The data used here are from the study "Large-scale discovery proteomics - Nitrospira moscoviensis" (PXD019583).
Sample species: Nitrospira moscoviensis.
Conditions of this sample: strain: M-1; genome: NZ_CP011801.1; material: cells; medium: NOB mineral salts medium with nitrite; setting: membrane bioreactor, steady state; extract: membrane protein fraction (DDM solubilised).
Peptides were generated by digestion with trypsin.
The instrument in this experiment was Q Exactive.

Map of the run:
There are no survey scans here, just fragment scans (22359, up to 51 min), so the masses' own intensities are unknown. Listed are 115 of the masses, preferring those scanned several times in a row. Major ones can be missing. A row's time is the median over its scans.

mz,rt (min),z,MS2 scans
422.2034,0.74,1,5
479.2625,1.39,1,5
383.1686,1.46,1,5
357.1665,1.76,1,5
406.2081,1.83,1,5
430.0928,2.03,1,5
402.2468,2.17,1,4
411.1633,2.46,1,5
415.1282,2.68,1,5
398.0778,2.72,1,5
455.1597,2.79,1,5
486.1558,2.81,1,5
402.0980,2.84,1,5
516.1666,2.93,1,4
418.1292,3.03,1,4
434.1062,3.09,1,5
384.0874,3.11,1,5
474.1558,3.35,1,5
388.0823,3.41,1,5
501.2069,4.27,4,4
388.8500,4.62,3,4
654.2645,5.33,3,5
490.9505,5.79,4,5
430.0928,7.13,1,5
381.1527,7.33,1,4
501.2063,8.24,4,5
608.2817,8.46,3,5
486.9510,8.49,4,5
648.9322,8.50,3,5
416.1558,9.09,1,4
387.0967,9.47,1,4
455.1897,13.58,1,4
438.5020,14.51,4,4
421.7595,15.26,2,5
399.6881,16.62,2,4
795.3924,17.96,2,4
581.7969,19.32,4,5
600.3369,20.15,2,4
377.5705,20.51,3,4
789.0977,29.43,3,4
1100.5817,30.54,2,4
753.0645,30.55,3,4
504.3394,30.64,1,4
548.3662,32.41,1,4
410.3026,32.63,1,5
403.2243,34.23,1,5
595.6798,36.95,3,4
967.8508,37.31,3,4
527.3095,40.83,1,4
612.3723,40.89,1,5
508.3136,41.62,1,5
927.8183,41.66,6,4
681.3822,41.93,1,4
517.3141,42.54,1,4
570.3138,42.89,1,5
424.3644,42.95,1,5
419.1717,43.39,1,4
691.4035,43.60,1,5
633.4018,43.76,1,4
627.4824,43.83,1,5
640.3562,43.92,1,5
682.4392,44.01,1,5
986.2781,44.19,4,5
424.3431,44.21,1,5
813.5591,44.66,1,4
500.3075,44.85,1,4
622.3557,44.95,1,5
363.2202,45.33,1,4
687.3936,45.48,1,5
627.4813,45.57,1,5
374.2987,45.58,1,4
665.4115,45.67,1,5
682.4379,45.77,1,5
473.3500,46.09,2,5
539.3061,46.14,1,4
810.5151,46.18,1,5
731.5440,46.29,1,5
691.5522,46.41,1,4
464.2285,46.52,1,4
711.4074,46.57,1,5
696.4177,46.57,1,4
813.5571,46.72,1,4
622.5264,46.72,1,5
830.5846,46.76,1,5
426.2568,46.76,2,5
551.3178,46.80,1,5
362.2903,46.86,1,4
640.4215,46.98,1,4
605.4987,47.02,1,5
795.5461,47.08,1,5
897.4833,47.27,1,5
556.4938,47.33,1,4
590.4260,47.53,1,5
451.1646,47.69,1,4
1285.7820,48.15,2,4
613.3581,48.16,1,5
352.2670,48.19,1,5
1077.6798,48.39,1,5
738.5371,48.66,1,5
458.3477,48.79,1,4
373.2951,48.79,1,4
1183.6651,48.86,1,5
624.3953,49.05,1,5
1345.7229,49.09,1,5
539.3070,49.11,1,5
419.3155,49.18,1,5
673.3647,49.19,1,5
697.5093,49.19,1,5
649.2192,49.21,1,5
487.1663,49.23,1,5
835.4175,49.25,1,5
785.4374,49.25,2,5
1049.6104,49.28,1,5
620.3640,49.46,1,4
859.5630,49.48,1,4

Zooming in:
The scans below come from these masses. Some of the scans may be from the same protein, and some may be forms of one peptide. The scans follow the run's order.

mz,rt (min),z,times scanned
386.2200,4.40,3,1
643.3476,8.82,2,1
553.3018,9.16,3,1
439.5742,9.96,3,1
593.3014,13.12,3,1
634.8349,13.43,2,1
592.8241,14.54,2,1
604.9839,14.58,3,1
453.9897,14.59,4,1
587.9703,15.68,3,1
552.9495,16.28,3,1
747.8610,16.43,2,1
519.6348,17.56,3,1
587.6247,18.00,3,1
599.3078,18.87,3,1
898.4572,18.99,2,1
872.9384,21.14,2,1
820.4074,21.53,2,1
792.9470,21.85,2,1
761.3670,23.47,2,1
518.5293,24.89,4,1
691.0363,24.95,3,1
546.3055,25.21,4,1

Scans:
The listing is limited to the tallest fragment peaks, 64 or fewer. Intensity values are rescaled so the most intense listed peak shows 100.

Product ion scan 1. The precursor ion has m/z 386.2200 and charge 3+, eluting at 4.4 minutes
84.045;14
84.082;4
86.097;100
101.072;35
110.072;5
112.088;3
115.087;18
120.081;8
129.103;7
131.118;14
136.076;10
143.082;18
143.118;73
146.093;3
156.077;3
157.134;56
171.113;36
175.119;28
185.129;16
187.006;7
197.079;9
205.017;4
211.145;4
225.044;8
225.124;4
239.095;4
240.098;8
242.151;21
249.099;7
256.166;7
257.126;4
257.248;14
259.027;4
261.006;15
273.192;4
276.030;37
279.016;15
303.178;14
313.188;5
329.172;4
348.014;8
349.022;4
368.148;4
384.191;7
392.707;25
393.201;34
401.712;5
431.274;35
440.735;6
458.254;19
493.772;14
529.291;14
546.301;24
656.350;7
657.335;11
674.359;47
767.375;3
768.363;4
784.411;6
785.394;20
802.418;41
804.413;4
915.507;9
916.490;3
Putative IDs:
  VAALQQDKQR: 0.99
Protein: OmpA-like domain-containing protein (NITMOv2_2507, A0A0K2GD97)
Fragment matches:
- 175.12: y1+
- 303.18: y2+
- 431.27: y3+
- 546.30: y4+
- 674.36: y5+
- 802.42: y6+
- 401.71: y6++
- 915.51: y7+
- 458.25: y7++
- 493.77: y8++
- 529.29: y9++
- 171.11: b2+
- 242.15: b3+
- 656.35: y5-H2O+
- 657.34: y5-NH3+
- 329.17: y5-NH3++
- 784.41: y6-H2O+
- 785.39: y6-NH3+
- 392.71: y6-H2O++
- 393.20: y6-NH3++
- 143.12: a2+
- 115.09: AA-CO internal
- 143.08: AA internal
- 157.13: AL-CO internal
- 185.13: AL internal
- 256.17: AAL internal
- 257.13: QQ internal
- 313.19: ALQ internal
- 84.05: immonium Q-NH3
- 84.08: immonium K-NH3
- 86.10: immonium L/I
- 101.07: immonium Q
- 112.09: immonium R-NH3

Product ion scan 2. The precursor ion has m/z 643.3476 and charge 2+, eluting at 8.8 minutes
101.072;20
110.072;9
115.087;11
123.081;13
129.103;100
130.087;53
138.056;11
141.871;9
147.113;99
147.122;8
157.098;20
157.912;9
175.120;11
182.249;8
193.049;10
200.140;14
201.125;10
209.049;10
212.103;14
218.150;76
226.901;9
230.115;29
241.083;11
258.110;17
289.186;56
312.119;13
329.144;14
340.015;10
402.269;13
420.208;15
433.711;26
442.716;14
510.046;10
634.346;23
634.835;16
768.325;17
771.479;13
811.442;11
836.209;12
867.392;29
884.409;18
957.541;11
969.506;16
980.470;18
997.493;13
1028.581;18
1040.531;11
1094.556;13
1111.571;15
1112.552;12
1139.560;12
Putative IDs:
  QEAADRNVIAAK: 0.99
Protein: OmpA-like domain-containing protein (NITMOv2_2507, A0A0K2GD97)
Fragment matches:
- 147.11: y1+
- 218.15: y2+
- 289.19: y3+
- 402.27: y4+
- 771.48: y7+
- 957.54: y9+
- 1028.58: y10+
- 258.11: b2+
- 329.14: b3+
- 884.41: b8+
- 442.72: b8++
- 997.49: b9+
- 1139.56: b11+
- 129.10: y1-H2O+
- 130.09: y1-NH3+
- 200.14: y2-H2O+
- 201.13: y2-NH3+
- 241.08: b2-NH3+
- 312.12: b3-NH3+
- 768.33: b7-NH3+
- 867.39: b8-NH3+
- 433.71: b8-H2O++
- 980.47: b9-NH3+
- 101.07: a1+
- 230.12: a2+
- 969.51: a9+
- 634.35: parent-H2O++
- 634.84: parent-NH3++

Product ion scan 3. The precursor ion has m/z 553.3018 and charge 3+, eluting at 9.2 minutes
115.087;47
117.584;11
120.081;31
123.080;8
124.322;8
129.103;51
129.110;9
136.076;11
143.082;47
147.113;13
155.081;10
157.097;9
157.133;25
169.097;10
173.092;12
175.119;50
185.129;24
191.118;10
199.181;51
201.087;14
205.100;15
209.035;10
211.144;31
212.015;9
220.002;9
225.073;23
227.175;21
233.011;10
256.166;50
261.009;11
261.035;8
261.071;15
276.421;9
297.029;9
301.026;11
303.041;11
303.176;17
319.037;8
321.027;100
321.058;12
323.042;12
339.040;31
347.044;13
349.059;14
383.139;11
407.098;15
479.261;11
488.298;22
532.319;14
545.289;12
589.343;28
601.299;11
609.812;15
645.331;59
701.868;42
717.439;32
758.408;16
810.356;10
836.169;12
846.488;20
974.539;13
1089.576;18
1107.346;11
Putative IDs:
  AALLAEDQEKTK(cam)QR: 0.85
  AALLAEDQEK(cam)TKQR: 0.05
The site of the modification is ambiguous.
Protein: OmpA-like domain-containing protein (NITMOv2_2507, A0A0K2GD97)
Fragment matches under the best match:
- 175.12: y1+
- 303.18: y2+
- 488.30: y3+
- 589.34: y4+
- 717.44: y5+
- 846.49: y6+
- 974.54: y7+
- 1089.58: y8+
- 545.29: y8++
- 609.81: y9++
- 645.33: y10++
- 701.87: y11++
- 758.41: y12++
- 143.08: b2+
- 256.17: b3+
- 479.26: y7-NH3++
- 601.30: y9-NH3++
- 115.09: a2+

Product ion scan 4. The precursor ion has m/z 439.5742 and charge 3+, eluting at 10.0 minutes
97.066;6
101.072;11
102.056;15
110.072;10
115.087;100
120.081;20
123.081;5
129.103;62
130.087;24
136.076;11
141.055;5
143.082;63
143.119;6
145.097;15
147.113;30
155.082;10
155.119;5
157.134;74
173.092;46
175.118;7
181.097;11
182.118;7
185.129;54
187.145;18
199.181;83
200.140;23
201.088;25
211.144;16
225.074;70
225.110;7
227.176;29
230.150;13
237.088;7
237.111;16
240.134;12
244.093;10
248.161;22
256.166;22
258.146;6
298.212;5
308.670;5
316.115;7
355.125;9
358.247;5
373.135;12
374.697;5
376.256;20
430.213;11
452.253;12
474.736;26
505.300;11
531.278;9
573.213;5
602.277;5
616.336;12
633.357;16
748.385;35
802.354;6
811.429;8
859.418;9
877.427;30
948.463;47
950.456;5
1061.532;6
Relative to scan 3, this peptide measures about 341.18 Da lighter. The peaks in common include that scan's b2+ and b3+. Moved by the same mass: that scan's y3+ to 147.11 (y1+ here), y4+ to 248.16 (y2+ here), y5+ to 376.26 (y3+ here), y6+ to 505.30 (y4+ here), y7+ to 633.36 (y5+ here).
Putative IDs:
  AALLAEDQEKTK: 0.99
Protein: OmpA-like domain-containing protein (NITMOv2_2507, A0A0K2GD97)
Fragment matches:
- 147.11: y1+
- 248.16: y2+
- 376.26: y3+
- 505.30: y4+
- 633.36: y5+
- 748.39: y6+
- 374.70: y6++
- 877.43: y7+
- 948.46: y8+
- 474.74: y8++
- 531.28: y9++
- 143.08: b2+
- 256.17: b3+
- 129.10: y1-H2O+
- 130.09: y1-NH3+
- 230.15: y2-H2O+
- 358.25: y3-H2O+
- 616.34: y5-NH3+
- 308.67: y5-NH3++
- 859.42: y7-H2O+
- 430.21: y7-H2O++
- 115.09: a2+
- 157.13: AL-CO internal
- 173.09: AE-CO internal
- 185.13: AL internal
- 199.18: LL-CO internal
- 201.09: AE internal
- 227.18: LL internal
- 240.13: EK-H2O internal
- 244.09: DQ internal
- 258.15: EK internal
- 298.21: ALL internal
- 316.12: AED internal
- 355.13: EDQ-H2O internal
- 373.14: EDQ internal
- 101.07: immonium Q
- 102.06: immonium E

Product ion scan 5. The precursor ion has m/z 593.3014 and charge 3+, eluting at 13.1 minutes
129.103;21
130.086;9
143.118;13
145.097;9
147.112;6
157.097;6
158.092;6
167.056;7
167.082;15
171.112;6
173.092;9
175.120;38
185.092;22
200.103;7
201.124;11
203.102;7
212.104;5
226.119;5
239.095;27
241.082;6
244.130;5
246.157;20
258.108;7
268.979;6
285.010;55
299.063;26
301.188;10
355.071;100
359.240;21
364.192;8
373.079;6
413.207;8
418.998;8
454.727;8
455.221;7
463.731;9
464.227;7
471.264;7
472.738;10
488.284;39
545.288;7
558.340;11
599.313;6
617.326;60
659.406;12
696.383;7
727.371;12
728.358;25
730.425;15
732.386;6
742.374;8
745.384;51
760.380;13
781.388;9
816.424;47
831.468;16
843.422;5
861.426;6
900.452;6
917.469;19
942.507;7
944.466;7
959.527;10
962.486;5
Putative IDs:
  QRLM(ox)GGTTTAQEEIAR: 0.99
Protein: OmpA-like domain-containing protein (NITMOv2_2507, A0A0K2GD97)
Fragment matches:
- 175.12: y1+
- 246.16: y2+
- 359.24: y3+
- 488.28: y4+
- 617.33: y5+
- 745.38: y6+
- 816.42: y7+
- 917.47: y8+
- 545.29: b4+
- 760.38: b7+
- 861.43: b8+
- 158.09: y1-NH3+
- 599.31: y5-H2O+
- 727.37: y6-H2O+
- 728.36: y6-NH3+
- 364.19: y6-H2O++
- 900.45: y8-NH3+
- 696.38: b7-CH4SO+
- 742.37: b7-H2O+
- 843.42: b8-H2O+
- 944.47: b9-H2O+
- 472.74: b9-H2O++
- 732.39: a7+
- 145.10: TA-CO internal
- 173.09: TA internal
- 185.09: TT-H2O internal
- 200.10: AQ internal
- 203.10: TT internal
- 258.11: QE internal

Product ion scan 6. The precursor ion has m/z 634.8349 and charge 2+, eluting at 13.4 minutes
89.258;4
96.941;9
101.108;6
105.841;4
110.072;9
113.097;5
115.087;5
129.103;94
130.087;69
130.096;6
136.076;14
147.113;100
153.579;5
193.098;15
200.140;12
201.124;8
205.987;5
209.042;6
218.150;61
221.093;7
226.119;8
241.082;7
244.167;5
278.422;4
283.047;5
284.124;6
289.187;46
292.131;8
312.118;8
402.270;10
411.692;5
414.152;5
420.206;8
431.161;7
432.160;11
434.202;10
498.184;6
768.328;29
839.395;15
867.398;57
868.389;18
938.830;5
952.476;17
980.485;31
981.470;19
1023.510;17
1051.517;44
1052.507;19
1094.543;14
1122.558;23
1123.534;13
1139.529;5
Relative to scan 2, this peptide measures about 17.03 Da lighter. Recurring here: scan 2's y1+, y2+, y3+ and y4+. Moved by the same mass, divided by the ion's charge: scan 2's b2+ to 241.08, b3+ to 312.12, b8+ to 867.40, b8++ to 434.20, b9+ to 980.49.
Putative IDs:
  (pyro)-QEAADRNVIAAK: 0.99
Protein: OmpA-like domain-containing protein (NITMOv2_2507, A0A0K2GD97)
Fragment matches:
- 147.11: y1+
- 218.15: y2+
- 289.19: y3+
- 402.27: y4+
- 241.08: b2+
- 312.12: b3+
- 498.18: b5+
- 768.33: b7+
- 867.40: b8+
- 434.20: b8++
- 980.49: b9+
- 1051.52: b10+
- 1122.56: b11+
- 129.10: y1-H2O+
- 130.09: y1-NH3+
- 200.14: y2-H2O+
- 201.12: y2-NH3+
- 284.12: a3+
- 101.11: immonium K

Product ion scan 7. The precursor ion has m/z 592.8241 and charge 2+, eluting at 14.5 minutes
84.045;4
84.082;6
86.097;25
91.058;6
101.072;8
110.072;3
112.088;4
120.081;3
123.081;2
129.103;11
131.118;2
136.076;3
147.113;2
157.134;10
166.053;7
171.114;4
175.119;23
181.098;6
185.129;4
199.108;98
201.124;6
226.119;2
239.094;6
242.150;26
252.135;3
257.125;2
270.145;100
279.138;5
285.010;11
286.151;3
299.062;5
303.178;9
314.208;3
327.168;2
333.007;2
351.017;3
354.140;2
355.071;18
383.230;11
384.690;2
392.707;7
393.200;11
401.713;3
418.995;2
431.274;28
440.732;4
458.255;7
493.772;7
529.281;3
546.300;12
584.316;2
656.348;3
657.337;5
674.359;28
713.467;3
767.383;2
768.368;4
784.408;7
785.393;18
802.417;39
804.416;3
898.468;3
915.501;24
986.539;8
Relative to scan 1, this peptide measures about 28.00 Da heavier. The peaks in common include scan 1's y3+, y4+, y5+, y6+, y6++, y7+, y7++ and y8++. Shifted by that mass: scan 1's b2+ to 199.11, b3+ to 270.15.
Putative IDs:
  (fo)-VAALQQDKQR: 0.85
Protein: OmpA-like domain-containing protein (NITMOv2_2507, A0A0K2GD97)
Fragment matches:
- 175.12: y1+
- 303.18: y2+
- 431.27: y3+
- 546.30: y4+
- 674.36: y5+
- 802.42: y6+
- 401.71: y6++
- 915.50: y7+
- 458.26: y7++
- 986.54: y8+
- 493.77: y8++
- 199.11: b2+
- 270.15: b3+
- 383.23: b4+
- 286.15: y2-NH3+
- 656.35: y5-H2O+
- 657.34: y5-NH3+
- 784.41: y6-H2O+
- 785.39: y6-NH3+
- 392.71: y6-H2O++
- 393.20: y6-NH3++
- 898.47: y7-NH3+
- 181.10: b2-H2O+
- 252.14: b3-H2O+
- 171.11: a2+
- 242.15: a3+
- 584.32: parent-NH3++
- 157.13: AL-CO internal
- 185.13: AL internal
- 257.13: QQ internal
- 84.05: immonium Q-NH3
- 84.08: immonium K-NH3
- 86.10: immonium L/I
- 101.07: immonium Q
- 112.09: immonium R-NH3

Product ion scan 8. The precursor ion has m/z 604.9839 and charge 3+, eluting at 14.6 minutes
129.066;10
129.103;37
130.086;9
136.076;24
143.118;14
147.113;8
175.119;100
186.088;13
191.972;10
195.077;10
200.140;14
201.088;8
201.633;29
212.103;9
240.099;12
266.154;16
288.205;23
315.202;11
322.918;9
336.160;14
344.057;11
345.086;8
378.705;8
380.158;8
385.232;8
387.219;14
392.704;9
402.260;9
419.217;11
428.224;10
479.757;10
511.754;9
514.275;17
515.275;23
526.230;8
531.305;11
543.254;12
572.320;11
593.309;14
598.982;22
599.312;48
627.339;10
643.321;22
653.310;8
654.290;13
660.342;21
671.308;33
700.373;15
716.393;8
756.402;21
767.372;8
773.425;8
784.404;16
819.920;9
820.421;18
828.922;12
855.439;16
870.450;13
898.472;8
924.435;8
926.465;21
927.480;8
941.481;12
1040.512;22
Putative IDs:
  QEREQLAANLEEARR: 0.99
Protein: OmpA-like domain-containing protein (NITMOv2_2507, A0A0K2GD97)
Fragment matches:
- 175.12: y1+
- 402.26: y3+
- 201.63: y3++
- 531.31: y4+
- 266.15: y4++
- 660.34: y5+
- 773.43: y6+
- 387.22: y6++
- 479.76: y8++
- 515.28: y9++
- 700.37: y12++
- 543.25: b4+
- 671.31: b5+
- 336.16: b5++
- 784.40: b6+
- 392.70: b6++
- 855.44: b7+
- 428.22: b7++
- 926.47: b8+
- 1040.51: b9+
- 819.92: b14++
- 385.23: y3-NH3+
- 514.28: y4-NH3+
- 643.32: y5-NH3+
- 756.40: y6-NH3+
- 378.71: y6-NH3++
- 870.45: y7-NH3+
- 941.48: y8-NH3+
- 627.34: y11-NH3++
- 240.10: b2-H2O+
- 526.23: b4-NH3+
- 653.31: b5-H2O+
- 654.29: b5-NH3+
- 767.37: b6-NH3+
- 419.22: b7-H2O++
- 511.75: b9-H2O++
- 898.47: a8+
- 598.98: parent-H2O+++
- 599.31: parent-NH3+++
- 186.09: AN internal
- 201.09: EA internal

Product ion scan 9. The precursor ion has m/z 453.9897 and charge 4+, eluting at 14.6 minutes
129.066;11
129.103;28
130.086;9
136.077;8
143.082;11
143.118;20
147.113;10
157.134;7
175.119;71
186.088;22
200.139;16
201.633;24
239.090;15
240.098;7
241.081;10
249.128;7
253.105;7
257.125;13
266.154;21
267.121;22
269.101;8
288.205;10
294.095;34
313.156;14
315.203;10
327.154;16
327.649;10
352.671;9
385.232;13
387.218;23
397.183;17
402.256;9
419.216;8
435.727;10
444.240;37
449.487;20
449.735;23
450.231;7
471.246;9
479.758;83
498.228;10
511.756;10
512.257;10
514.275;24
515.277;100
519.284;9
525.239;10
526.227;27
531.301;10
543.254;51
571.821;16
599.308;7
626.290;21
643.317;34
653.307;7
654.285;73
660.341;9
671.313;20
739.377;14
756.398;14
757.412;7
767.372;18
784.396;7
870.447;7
Same neutral mass as scan 8, at another charge and at about the same time. Recurring here: scan 8's y3+, y3++, y4+, y4++, y5+, y6++, y8++ and y9++.
Putative IDs:
  QEREQLAANLEEARR: 0.99
Protein: OmpA-like domain-containing protein (NITMOv2_2507, A0A0K2GD97)
Fragment matches:
- 175.12: y1+
- 402.26: y3+
- 201.63: y3++
- 531.30: y4+
- 266.15: y4++
- 660.34: y5+
- 387.22: y6++
- 444.24: y7++
- 479.76: y8++
- 515.28: y9++
- 571.82: y10++
- 519.28: y13+++
- 543.25: b4+
- 671.31: b5+
- 784.40: b6+
- 385.23: y3-NH3+
- 514.28: y4-NH3+
- 643.32: y5-NH3+
- 756.40: y6-NH3+
- 870.45: y7-NH3+
- 435.73: y7-NH3++
- 471.25: y8-NH3++
- 240.10: b2-H2O+
- 241.08: b2-NH3+
- 397.18: b3-NH3+
- 525.24: b4-H2O+
- 526.23: b4-NH3+
- 653.31: b5-H2O+
- 654.29: b5-NH3+
- 327.15: b5-H2O++
- 327.65: b5-NH3++
- 767.37: b6-NH3+
- 419.22: b7-H2O++
- 511.76: b9-H2O++
- 449.49: parent-H2O++++
- 449.74: parent-NH3++++
- 143.08: AA internal
- 186.09: AN internal
- 257.13: AAN internal
- 512.26: b9-H2O++ M+1

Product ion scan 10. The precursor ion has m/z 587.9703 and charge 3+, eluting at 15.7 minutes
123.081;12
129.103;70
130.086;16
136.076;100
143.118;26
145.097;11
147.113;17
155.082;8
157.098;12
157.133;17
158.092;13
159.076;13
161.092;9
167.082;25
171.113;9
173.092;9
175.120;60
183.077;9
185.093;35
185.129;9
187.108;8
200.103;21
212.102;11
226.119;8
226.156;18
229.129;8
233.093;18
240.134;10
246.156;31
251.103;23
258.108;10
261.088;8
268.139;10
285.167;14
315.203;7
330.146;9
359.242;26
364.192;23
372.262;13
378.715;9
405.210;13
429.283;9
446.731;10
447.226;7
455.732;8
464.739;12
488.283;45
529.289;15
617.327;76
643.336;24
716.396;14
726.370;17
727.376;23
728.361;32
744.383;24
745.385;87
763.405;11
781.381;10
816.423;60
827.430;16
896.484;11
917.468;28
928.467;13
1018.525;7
Against scan 5, the neutral mass is about 15.99 Da lighter. Recurring here: that scan's y1+, y2+, y3+, y4+, y5+, y6+, y7+ and y8+. Shifted by that mass: that scan's b4+ to 529.29, b7+ to 744.38.
Putative IDs:
  QRLMGGTTTAQEEIAR: 0.99
Protein: OmpA-like domain-containing protein (NITMOv2_2507, A0A0K2GD97)
Fragment matches:
- 175.12: y1+
- 246.16: y2+
- 359.24: y3+
- 488.28: y4+
- 617.33: y5+
- 745.39: y6+
- 816.42: y7+
- 917.47: y8+
- 1018.53: y9+
- 285.17: b2+
- 529.29: b4+
- 643.34: b6+
- 744.38: b7+
- 158.09: y1-NH3+
- 229.13: y2-NH3+
- 727.38: y6-H2O+
- 728.36: y6-NH3+
- 364.19: y6-H2O++
- 268.14: b2-NH3+
- 726.37: b7-H2O+
- 928.47: b9-H2O+
- 464.74: b9-H2O++
- 145.10: TA-CO internal
- 155.08: TA-H2O internal
- 157.13: IA-CO internal
- 159.08: GT internal
- 173.09: TA internal
- 185.13: IA internal
- 200.10: AQ internal
- 258.11: QE internal

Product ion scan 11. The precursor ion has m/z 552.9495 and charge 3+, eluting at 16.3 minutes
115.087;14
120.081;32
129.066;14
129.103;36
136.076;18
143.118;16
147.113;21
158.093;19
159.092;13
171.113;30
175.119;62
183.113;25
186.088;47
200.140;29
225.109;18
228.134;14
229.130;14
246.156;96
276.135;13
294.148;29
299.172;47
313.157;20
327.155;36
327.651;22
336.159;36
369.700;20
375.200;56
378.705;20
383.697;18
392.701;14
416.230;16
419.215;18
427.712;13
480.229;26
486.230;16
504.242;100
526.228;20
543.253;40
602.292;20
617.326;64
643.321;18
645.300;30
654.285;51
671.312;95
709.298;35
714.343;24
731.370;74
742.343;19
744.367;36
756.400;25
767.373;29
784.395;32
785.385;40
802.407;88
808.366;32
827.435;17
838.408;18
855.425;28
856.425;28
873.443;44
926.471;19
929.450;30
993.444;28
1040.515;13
Against scan 9, the neutral mass is about 156.10 Da lighter. Recurring here: that scan's b4+, b5+, b6+ and y1+. Moved by the same mass: that scan's y3+ to 246.16 (y2+ here), y4+ to 375.20 (y3+ here), y5+ to 504.24 (y4+ here).
Putative IDs:
  QEREQLAANLEEAR: 0.99
Protein: OmpA-like domain-containing protein (NITMOv2_2507, A0A0K2GD97)
Fragment matches:
- 175.12: y1+
- 246.16: y2+
- 375.20: y3+
- 504.24: y4+
- 617.33: y5+
- 731.37: y6+
- 802.41: y7+
- 873.44: y8+
- 543.25: b4+
- 671.31: b5+
- 336.16: b5++
- 784.40: b6+
- 392.70: b6++
- 926.47: b8+
- 1040.52: b9+
- 158.09: y1-NH3+
- 229.13: y2-NH3+
- 486.23: y4-H2O+
- 714.34: y6-NH3+
- 785.39: y7-NH3+
- 856.43: y8-NH3+
- 526.23: b4-NH3+
- 654.29: b5-NH3+
- 327.16: b5-H2O++
- 767.37: b6-NH3+
- 383.70: b6-H2O++
- 838.41: b7-NH3+
- 419.22: b7-H2O++
- 643.32: a5+
- 756.40: a6+
- 186.09: AN internal
- 200.14: NL-CO internal
- 228.13: NL internal
- 299.17: ANL internal

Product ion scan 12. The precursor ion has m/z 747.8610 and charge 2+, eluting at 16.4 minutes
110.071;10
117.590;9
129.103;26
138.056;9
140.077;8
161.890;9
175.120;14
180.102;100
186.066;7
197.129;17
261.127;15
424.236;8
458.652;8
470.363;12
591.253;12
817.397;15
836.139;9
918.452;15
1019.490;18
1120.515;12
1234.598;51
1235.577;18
Putative IDs:
  LM(ox)GGTTTAQ(deam)EEIAR: 0.80
Protein: OmpA-like domain-containing protein (NITMOv2_2507, A0A0K2GD97), if the peptide is right
Fragment matches:
- 175.12: y1+
- 817.40: y7+
- 918.45: y8+
- 1019.49: y9+
- 1234.60: y12+
- 261.13: b2+
- 197.13: b2-CH4SO+

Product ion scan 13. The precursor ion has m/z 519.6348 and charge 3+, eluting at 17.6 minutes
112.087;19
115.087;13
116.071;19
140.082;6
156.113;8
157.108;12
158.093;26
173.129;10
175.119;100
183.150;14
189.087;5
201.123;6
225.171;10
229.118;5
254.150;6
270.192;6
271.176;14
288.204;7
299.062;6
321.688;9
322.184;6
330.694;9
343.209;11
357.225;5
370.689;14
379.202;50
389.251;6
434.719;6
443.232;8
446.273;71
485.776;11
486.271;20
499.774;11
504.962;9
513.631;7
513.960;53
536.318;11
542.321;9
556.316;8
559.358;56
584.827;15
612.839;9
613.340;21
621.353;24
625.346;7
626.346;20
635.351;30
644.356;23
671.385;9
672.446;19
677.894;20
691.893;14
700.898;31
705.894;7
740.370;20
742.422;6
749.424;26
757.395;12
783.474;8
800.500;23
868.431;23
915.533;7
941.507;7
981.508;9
Putative IDs:
  RLSERDQLIGTLR: 0.99
Protein: OmpA-like domain-containing protein (NITMOv2_2507, A0A0K2GD97)
Fragment matches:
- 175.12: y1+
- 288.20: y2+
- 389.25: y3+
- 446.27: y4+
- 559.36: y5+
- 672.45: y6+
- 800.50: y7+
- 915.53: y8+
- 536.32: y9++
- 644.36: y11++
- 700.90: y12++
- 270.19: b2+
- 357.23: b3+
- 486.27: b4+
- 321.69: b5++
- 757.40: b6+
- 379.20: b6++
- 443.23: b7++
- 499.77: b8++
- 556.32: b9++
- 584.83: b10++
- 635.35: b11++
- 691.89: b12++
- 157.11: y1-H2O+
- 158.09: y1-NH3+
- 271.18: y2-NH3+
- 783.47: y7-NH3+
- 625.35: b5-NH3+
- 740.37: b6-NH3+
- 370.69: b6-NH3++
- 868.43: b7-NH3+
- 434.72: b7-NH3++
- 981.51: b8-NH3+
- 626.35: b11-H2O++
- 513.63: parent-H2O+++
- 513.96: parent-NH3+++
- 173.13: LS-CO internal
- 201.12: LS internal
- 112.09: immonium R-NH3

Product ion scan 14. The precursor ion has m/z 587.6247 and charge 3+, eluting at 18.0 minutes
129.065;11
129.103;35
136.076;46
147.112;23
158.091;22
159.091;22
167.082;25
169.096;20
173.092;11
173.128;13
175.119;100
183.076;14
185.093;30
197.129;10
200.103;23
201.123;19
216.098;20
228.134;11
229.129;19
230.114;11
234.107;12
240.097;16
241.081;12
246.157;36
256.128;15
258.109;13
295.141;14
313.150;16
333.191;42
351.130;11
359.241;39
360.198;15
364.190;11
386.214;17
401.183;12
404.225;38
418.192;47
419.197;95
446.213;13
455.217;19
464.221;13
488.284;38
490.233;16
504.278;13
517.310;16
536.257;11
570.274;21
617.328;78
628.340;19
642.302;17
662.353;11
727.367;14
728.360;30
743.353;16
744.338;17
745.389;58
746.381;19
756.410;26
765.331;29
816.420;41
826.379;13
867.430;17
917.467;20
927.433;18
Compared with scan 5, this peptide measures about 17.03 Da lighter. The peaks in common include scan 5's y1+, y2+, y3+, y4+, y5+, y6+, y7+ and y8+. Shifted by that mass: scan 5's b7+ to 743.35.
Putative IDs:
  (pyro)-QRLM(ox)GGTTTAQEEIAR: 0.99
Protein: OmpA-like domain-containing protein (NITMOv2_2507, A0A0K2GD97)
Fragment matches:
- 175.12: y1+
- 246.16: y2+
- 359.24: y3+
- 488.28: y4+
- 617.33: y5+
- 745.39: y6+
- 816.42: y7+
- 917.47: y8+
- 642.30: b6+
- 743.35: b7+
- 158.09: y1-NH3+
- 229.13: y2-NH3+
- 728.36: y6-NH3+
- 364.19: y6-H2O++
- 927.43: b9-H2O+
- 464.22: b9-H2O++
- 216.10: GGT internal

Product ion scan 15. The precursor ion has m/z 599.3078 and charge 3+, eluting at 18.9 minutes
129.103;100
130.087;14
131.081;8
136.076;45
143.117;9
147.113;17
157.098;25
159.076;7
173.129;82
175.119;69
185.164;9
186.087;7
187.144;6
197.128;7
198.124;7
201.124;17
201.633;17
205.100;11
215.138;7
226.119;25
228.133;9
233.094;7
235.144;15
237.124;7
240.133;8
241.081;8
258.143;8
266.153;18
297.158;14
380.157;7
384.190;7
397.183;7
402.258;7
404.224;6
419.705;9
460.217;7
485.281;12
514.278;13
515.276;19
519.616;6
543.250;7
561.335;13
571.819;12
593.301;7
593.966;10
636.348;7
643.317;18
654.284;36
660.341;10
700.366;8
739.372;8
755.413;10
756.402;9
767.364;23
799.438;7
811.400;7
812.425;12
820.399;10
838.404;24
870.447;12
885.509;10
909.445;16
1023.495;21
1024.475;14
Compared with scan 9, the neutral mass is about 17.03 Da lighter. Recurring here: that scan's y1+, y3+, y3++, y4++, y5+, y9++ and y10++. Moved by the same mass: that scan's b5+ to 654.28, b6+ to 767.36.
Putative IDs:
  (pyro)-QEREQLAANLEEARR: 0.99
Protein: OmpA-like domain-containing protein (NITMOv2_2507, A0A0K2GD97)
Fragment matches:
- 175.12: y1+
- 402.26: y3+
- 201.63: y3++
- 266.15: y4++
- 660.34: y5+
- 515.28: y9++
- 571.82: y10++
- 700.37: y12++
- 241.08: b2+
- 397.18: b3+
- 654.28: b5+
- 767.36: b6+
- 384.19: b6++
- 838.40: b7+
- 419.71: b7++
- 909.45: b8+
- 1023.50: b9+
- 811.40: b14++
- 514.28: y4-NH3+
- 643.32: y5-NH3+
- 755.41: y6-H2O+
- 756.40: y6-NH3+
- 870.45: y7-NH3+
- 380.16: b3-NH3+
- 820.40: b7-H2O+
- 739.37: a6+
- 593.30: parent-H2O+++
- 186.09: AN internal
- 228.13: NL internal
- 543.25: EREQ internal

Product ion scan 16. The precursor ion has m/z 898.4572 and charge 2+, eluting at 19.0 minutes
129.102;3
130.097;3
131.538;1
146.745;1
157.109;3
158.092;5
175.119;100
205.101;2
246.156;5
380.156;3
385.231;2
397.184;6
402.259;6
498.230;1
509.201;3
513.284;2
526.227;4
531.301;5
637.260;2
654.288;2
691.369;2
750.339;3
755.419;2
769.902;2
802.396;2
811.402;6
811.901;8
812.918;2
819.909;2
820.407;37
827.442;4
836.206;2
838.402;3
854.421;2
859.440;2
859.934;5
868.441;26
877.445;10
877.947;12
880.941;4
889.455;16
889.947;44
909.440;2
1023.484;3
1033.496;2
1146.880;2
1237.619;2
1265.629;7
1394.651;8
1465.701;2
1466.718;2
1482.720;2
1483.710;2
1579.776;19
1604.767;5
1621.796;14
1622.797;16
Same neutral mass as scan 15, in a different charge state and at about the same time. Recurring here: scan 15's b3+, b5+, b7+, b8+, b9+, b14++, y1+ and y3+.
Putative IDs:
  (pyro)-QEREQLAANLEEARR: 0.99
Protein: OmpA-like domain-containing protein (NITMOv2_2507, A0A0K2GD97)
Fragment matches:
- 175.12: y1+
- 402.26: y3+
- 531.30: y4+
- 397.18: b3+
- 526.23: b4+
- 654.29: b5+
- 838.40: b7+
- 909.44: b8+
- 1023.48: b9+
- 1265.63: b11+
- 1394.65: b12+
- 1465.70: b13+
- 1621.80: b14+
- 811.40: b14++
- 157.11: y1-H2O+
- 158.09: y1-NH3+
- 385.23: y3-NH3+
- 513.28: y4-H2O+
- 755.42: y6-H2O+
- 691.37: y12-H2O++
- 769.90: y13-NH3++
- 380.16: b3-NH3+
- 509.20: b4-NH3+
- 637.26: b5-NH3+
- 750.34: b6-NH3+
- 820.41: b7-H2O+
- 1604.77: b14-NH3+
- 802.40: b14-H2O++
- 498.23: a4+
- 1237.62: a11+
- 889.46: parent-H2O++
- 889.95: parent-NH3++
- 811.90: b14++ M+1
- 1622.80: b14+ M+1

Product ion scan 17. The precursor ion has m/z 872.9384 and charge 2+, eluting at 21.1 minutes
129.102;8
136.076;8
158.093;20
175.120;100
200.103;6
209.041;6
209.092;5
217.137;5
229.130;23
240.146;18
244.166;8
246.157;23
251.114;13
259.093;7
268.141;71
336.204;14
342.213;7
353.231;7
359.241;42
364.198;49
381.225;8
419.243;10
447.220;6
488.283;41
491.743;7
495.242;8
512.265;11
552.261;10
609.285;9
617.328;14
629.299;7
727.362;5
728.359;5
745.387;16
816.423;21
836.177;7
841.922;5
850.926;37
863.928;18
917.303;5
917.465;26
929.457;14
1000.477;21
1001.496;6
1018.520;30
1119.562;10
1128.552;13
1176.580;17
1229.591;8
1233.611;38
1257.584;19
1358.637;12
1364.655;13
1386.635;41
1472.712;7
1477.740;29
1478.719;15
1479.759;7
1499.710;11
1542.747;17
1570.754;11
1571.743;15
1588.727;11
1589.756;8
Compared with scan 14, this peptide measures about 15.99 Da lighter. Recurring here: scan 14's y1+, y2+, y3+, y4+, y5+, y6+, y7+ and y8+. Moved by the same mass: that scan's b7+ to 727.36.
Putative IDs:
  (pyro)-QRLMGGTTTAQEEIAR: 0.99
Protein: OmpA-like domain-containing protein (NITMOv2_2507, A0A0K2GD97)
Fragment matches:
- 175.12: y1+
- 246.16: y2+
- 359.24: y3+
- 488.28: y4+
- 617.33: y5+
- 745.39: y6+
- 816.42: y7+
- 917.47: y8+
- 1018.52: y9+
- 1119.56: y10+
- 1176.58: y11+
- 1233.61: y12+
- 1364.66: y13+
- 1477.74: y14+
- 268.14: b2+
- 381.23: b3+
- 512.27: b4+
- 727.36: b7+
- 929.46: b9+
- 1128.55: b11+
- 1257.58: b12+
- 629.30: b12++
- 1386.64: b13+
- 1499.71: b14+
- 1570.75: b15+
- 158.09: y1-NH3+
- 229.13: y2-NH3+
- 342.21: y3-NH3+
- 728.36: y6-NH3+
- 1001.50: y9-NH3+
- 251.11: b2-NH3+
- 364.20: b3-NH3+
- 495.24: b4-NH3+
- 552.26: b5-NH3+
- 609.29: b6-NH3+
- 491.74: b10-H2O++
- 240.15: a2+
- 353.23: a3+
- 1229.59: a12+
- 1358.64: a13+
- 863.93: parent-H2O++
- 200.10: AQ internal
- 259.09: EE internal

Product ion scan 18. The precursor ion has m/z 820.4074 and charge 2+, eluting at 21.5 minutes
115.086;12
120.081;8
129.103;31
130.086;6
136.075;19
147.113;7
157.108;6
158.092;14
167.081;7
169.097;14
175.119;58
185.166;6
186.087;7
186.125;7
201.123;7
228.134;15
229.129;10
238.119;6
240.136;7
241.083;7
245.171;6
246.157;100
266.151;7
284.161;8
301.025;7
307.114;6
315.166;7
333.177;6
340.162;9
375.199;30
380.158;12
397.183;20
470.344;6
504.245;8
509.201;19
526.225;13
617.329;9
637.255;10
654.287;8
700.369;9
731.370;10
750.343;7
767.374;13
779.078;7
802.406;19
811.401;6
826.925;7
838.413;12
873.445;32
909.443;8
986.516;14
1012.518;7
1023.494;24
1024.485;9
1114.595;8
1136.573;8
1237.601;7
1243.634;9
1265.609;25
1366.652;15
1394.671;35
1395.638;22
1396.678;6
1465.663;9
Against scan 11, this peptide measures about 17.03 Da lighter. Shared peaks include scan 11's y1+, y2+, y3+, y4+, y5+, y6+, y7+ and y8+. Moved by the same mass: scan 11's b4+ to 526.23, b5+ to 654.29, b6+ to 767.37, b8+ to 909.44, b9+ to 1023.49.
Putative IDs:
  (pyro)-QEREQLAANLEEAR: 0.99
Protein: OmpA-like domain-containing protein (NITMOv2_2507, A0A0K2GD97)
Fragment matches:
- 175.12: y1+
- 246.16: y2+
- 375.20: y3+
- 504.25: y4+
- 617.33: y5+
- 731.37: y6+
- 802.41: y7+
- 873.45: y8+
- 986.52: y9+
- 1114.60: y10+
- 1243.63: y11+
- 700.37: y12++
- 241.08: b2+
- 397.18: b3+
- 526.23: b4+
- 654.29: b5+
- 767.37: b6+
- 838.41: b7+
- 909.44: b8+
- 1023.49: b9+
- 1136.57: b10+
- 1265.61: b11+
- 1394.67: b12+
- 157.11: y1-H2O+
- 158.09: y1-NH3+
- 229.13: y2-NH3+
- 380.16: b3-NH3+
- 509.20: b4-NH3+
- 637.26: b5-NH3+
- 750.34: b6-NH3+
- 811.40: parent-H2O++
- 186.09: AN internal
- 228.13: NL internal

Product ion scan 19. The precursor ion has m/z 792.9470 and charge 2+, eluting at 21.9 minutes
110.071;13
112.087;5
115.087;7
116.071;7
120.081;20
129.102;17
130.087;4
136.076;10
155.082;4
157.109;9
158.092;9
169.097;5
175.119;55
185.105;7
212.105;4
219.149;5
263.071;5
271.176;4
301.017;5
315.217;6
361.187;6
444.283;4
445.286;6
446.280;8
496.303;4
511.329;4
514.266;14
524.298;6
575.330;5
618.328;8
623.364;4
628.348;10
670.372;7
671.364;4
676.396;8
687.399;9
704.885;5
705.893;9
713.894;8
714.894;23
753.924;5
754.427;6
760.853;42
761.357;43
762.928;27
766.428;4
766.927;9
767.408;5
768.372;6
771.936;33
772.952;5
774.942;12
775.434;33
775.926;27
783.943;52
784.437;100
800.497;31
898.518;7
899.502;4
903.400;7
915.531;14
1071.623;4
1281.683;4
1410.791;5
Compared with scan 13, the neutral mass is about 28.00 Da heavier. The peaks in common include scan 13's y1+, y4+, y7+ and y8+. Moved by the same mass, divided by the ion's charge: scan 13's b4+ to 514.27, b12++ to 705.89.
Putative IDs:
  (fo)-RLSERDQLIGTLR: 0.65
  RLS(fo)ERDQLIGTLR: 0.10
The site of the modification is ambiguous.
Protein: OmpA-like domain-containing protein (NITMOv2_2507, A0A0K2GD97), if the peptide is right
Fragment matches under the best match:
- 175.12: y1+
- 446.28: y4+
- 800.50: y7+
- 915.53: y8+
- 1071.62: y9+
- 185.11: b1+
- 514.27: b4+
- 670.37: b5+
- 1410.79: b12+
- 705.89: b12++
- 158.09: y1-NH3+
- 271.18: y2-NH3+
- 898.52: y8-NH3+
- 768.37: b6-NH3+
- 157.11: a1+
- 783.94: parent-H2O++
- 784.44: parent-NH3++
- 112.09: immonium R-NH3

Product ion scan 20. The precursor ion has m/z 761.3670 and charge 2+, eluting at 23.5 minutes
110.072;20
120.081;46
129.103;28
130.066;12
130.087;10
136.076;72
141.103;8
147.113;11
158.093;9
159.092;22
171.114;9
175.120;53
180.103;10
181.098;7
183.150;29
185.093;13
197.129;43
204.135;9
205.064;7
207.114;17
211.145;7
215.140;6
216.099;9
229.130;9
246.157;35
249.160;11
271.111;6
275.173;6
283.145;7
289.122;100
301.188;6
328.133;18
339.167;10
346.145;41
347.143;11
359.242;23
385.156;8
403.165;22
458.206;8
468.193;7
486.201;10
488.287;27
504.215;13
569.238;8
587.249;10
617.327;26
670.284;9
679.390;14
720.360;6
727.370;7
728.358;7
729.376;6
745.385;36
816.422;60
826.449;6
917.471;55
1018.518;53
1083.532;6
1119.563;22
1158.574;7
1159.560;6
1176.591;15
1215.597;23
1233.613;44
Relative to scan 5, the neutral mass is about 256.16 Da lighter. Shared peaks include scan 5's y1+, y2+, y3+, y4+, y5+, y6+, y7+ and y8+. Moved by the same mass: scan 5's b4+ to 289.12 (b2+ here), b7+ to 504.22 (b5+ here).
Putative IDs:
  (fo)-LM(ox)GGTTTAQEEIAR: 0.85
Protein: OmpA-like domain-containing protein (NITMOv2_2507, A0A0K2GD97)
Fragment matches:
- 175.12: y1+
- 246.16: y2+
- 359.24: y3+
- 488.29: y4+
- 617.33: y5+
- 745.39: y6+
- 816.42: y7+
- 917.47: y8+
- 1018.52: y9+
- 1119.56: y10+
- 1176.59: y11+
- 1233.61: y12+
- 289.12: b2+
- 346.15: b3+
- 403.17: b4+
- 504.22: b5+
- 158.09: y1-NH3+
- 229.13: y2-NH3+
- 727.37: y6-H2O+
- 728.36: y6-NH3+
- 1158.57: y11-H2O+
- 1159.56: y11-NH3+
- 1215.60: y12-H2O+
- 271.11: b2-H2O+
- 328.13: b3-H2O+
- 339.17: b4-CH4SO+
- 385.16: b4-H2O+
- 486.20: b5-H2O+
- 587.25: b6-H2O+
- 205.06: M(ox)G internal
- 216.10: GGT internal

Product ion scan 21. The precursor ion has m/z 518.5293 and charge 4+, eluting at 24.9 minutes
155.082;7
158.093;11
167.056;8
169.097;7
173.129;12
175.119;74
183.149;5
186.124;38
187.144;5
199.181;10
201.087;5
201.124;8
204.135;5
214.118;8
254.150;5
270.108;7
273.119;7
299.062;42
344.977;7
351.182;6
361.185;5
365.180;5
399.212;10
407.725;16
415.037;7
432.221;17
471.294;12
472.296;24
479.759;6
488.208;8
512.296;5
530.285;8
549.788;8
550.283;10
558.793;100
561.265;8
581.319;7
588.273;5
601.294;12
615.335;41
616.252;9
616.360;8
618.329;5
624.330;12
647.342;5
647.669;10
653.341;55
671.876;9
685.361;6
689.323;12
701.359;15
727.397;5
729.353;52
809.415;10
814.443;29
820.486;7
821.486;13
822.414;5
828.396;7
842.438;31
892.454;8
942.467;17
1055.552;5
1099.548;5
Putative IDs:
  LSERDQLIGTLRQEAADR: 0.99
Protein: OmpA-like domain-containing protein (NITMOv2_2507, A0A0K2GD97)
Fragment matches:
- 175.12: y1+
- 361.19: y3+
- 432.22: y4+
- 561.27: y5+
- 689.32: y6+
- 479.76: y8++
- 530.29: y9++
- 558.79: y10++
- 615.34: y11++
- 671.88: y12++
- 581.32: y15+++
- 624.33: y16+++
- 653.34: y17+++
- 201.12: b2+
- 601.29: b5+
- 729.35: b6+
- 365.18: b6++
- 842.44: b7+
- 158.09: y1-NH3+
- 273.12: y2-NH3+
- 828.40: y7-NH3+
- 1099.55: y10-NH3+
- 549.79: y10-H2O++
- 550.28: y10-NH3++
- 727.40: y13-NH3++
- 173.13: a2+
- 701.36: a6+
- 814.44: a7+
- 201.09: EA internal
- 488.21: SERD internal

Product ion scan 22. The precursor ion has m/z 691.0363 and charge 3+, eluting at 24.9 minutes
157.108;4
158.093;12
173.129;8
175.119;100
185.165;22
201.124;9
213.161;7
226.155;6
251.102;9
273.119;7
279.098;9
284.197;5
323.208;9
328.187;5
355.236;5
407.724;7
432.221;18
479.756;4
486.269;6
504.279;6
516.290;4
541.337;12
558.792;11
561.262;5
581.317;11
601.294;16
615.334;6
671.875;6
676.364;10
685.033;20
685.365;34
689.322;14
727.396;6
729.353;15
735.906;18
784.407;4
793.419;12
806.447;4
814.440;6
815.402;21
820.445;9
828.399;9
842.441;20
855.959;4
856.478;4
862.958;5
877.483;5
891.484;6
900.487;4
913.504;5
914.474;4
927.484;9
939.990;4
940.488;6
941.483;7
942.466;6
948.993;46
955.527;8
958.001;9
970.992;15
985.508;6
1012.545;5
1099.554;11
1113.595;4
The same neutral mass as scan 21, at another charge and at about the same time. Recurring here: that scan's y4+, y5+, y6+, y8++, y10++, y11++, y12++ and y15+++.
Putative IDs:
  LSERDQLIGTLRQEAADR: 0.99
Protein: OmpA-like domain-containing protein (NITMOv2_2507, A0A0K2GD97)
Fragment matches:
- 175.12: y1+
- 432.22: y4+
- 561.26: y5+
- 689.32: y6+
- 479.76: y8++
- 558.79: y10++
- 615.33: y11++
- 671.88: y12++
- 735.91: y13++
- 793.42: y14++
- 581.32: y15+++
- 201.12: b2+
- 486.27: b4+
- 601.29: b5+
- 729.35: b6+
- 842.44: b7+
- 955.53: b8+
- 1012.55: b9+
- 1113.60: b10+
- 820.45: b14++
- 855.96: b15++
- 891.48: b16++
- 948.99: b17++
- 157.11: y1-H2O+
- 158.09: y1-NH3+
- 273.12: y2-NH3+
- 828.40: y7-NH3+
- 941.48: y8-NH3+
- 1099.55: y10-NH3+
- 727.40: y13-NH3++
- 784.41: y14-H2O++
- 862.96: y15-NH3++
- 927.48: y16-NH3++
- 970.99: y17-NH3++
- 939.99: b17-H2O++
- 173.13: a2+
- 814.44: a7+
- 685.03: parent-H2O+++
- 685.37: parent-NH3+++
- 284.20: LIG internal
- 355.24: QLI internal
- 940.49: b17-H2O++ M+1

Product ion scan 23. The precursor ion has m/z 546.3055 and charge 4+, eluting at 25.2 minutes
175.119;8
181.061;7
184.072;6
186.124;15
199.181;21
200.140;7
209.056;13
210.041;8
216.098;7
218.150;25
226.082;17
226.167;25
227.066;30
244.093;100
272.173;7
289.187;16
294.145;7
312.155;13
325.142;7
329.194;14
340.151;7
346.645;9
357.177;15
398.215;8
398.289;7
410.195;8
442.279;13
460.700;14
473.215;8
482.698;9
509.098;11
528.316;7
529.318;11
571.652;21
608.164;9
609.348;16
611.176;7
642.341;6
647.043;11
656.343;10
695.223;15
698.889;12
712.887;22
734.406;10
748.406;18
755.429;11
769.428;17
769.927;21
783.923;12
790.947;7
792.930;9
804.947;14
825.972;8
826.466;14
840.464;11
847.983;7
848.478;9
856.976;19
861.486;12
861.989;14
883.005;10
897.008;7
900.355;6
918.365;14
Putative IDs:
  DQLIGTLRQEAADRNVIAAK: 0.90
Protein: OmpA-like domain-containing protein (NITMOv2_2507, A0A0K2GD97)
Fragment matches:
- 218.15: y2+
- 289.19: y3+
- 856.98: y16++
- 571.65: y16+++
- 609.35: y17+++
- 647.04: y18+++
- 244.09: b2+
- 357.18: b3+
- 200.14: y2-H2O+
- 712.89: y13-NH3++
- 769.43: y14-NH3++
- 226.08: b2-H2O+
- 227.07: b2-NH3+
- 340.15: b3-NH3+
- 216.10: a2+
- 769.93: y14-NH3++ M+1

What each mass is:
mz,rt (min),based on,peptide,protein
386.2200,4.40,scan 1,VAALQQDKQR,OmpA-like domain-containing protein (A0A0K2GD97)
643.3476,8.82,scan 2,QEAADRNVIAAK,OmpA-like domain-containing protein (A0A0K2GD97)
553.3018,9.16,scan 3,AALLAEDQEKTK(cam)QR (site uncertain),OmpA-like domain-containing protein (A0A0K2GD97)
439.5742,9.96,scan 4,AALLAEDQEKTK,OmpA-like domain-containing protein (A0A0K2GD97)
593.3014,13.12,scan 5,QRLM(ox)GGTTTAQEEIAR,OmpA-like domain-containing protein (A0A0K2GD97)
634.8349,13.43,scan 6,(pyro)-QEAADRNVIAAK,OmpA-like domain-containing protein (A0A0K2GD97)
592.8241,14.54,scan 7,(fo)-VAALQQDKQR,OmpA-like domain-containing protein (A0A0K2GD97)
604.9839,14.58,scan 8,QEREQLAANLEEARR,OmpA-like domain-containing protein (A0A0K2GD97)
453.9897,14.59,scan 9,QEREQLAANLEEARR,OmpA-like domain-containing protein (A0A0K2GD97)
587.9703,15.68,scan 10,QRLMGGTTTAQEEIAR,OmpA-like domain-containing protein (A0A0K2GD97)
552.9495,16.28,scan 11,QEREQLAANLEEAR,OmpA-like domain-containing protein (A0A0K2GD97)
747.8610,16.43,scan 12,LM(ox)GGTTTAQ(deam)EEIAR (uncertain),"OmpA-like domain-containing protein (A0A0K2GD97), if the peptide is right"
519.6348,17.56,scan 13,RLSERDQLIGTLR,OmpA-like domain-containing protein (A0A0K2GD97)
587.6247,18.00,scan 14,(pyro)-QRLM(ox)GGTTTAQEEIAR,OmpA-like domain-containing protein (A0A0K2GD97)
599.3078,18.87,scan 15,(pyro)-QEREQLAANLEEARR,OmpA-like domain-containing protein (A0A0K2GD97)
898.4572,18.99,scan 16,(pyro)-QEREQLAANLEEARR,OmpA-like domain-containing protein (A0A0K2GD97)
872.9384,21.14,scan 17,(pyro)-QRLMGGTTTAQEEIAR,OmpA-like domain-containing protein (A0A0K2GD97)
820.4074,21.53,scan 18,(pyro)-QEREQLAANLEEAR,OmpA-like domain-containing protein (A0A0K2GD97)
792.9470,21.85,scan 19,(fo)-RLSERDQLIGTLR (uncertain),"OmpA-like domain-containing protein (A0A0K2GD97), if the peptide is right"
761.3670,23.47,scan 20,(fo)-LM(ox)GGTTTAQEEIAR,OmpA-like domain-containing protein (A0A0K2GD97)
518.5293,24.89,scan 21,LSERDQLIGTLRQEAADR,OmpA-like domain-containing protein (A0A0K2GD97)
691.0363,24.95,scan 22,LSERDQLIGTLRQEAADR,OmpA-like domain-containing protein (A0A0K2GD97)
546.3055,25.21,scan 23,DQLIGTLRQEAADRNVIAAK,OmpA-like domain-containing protein (A0A0K2GD97)

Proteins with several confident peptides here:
- Scans 1, 2, 3, 4, 5, 6, 7, 8, 9, 10, 11, 13, 14, 15, 16, 17, 18, 20, 21, 22 and 23: 11 peptides of OmpA-like domain-containing protein (NITMOv2_2507, A0A0K2GD97). These scans cover residues 194-217, 238-276 and 313-327 of its 513 residues. Scans 12 and 19 may belong here too.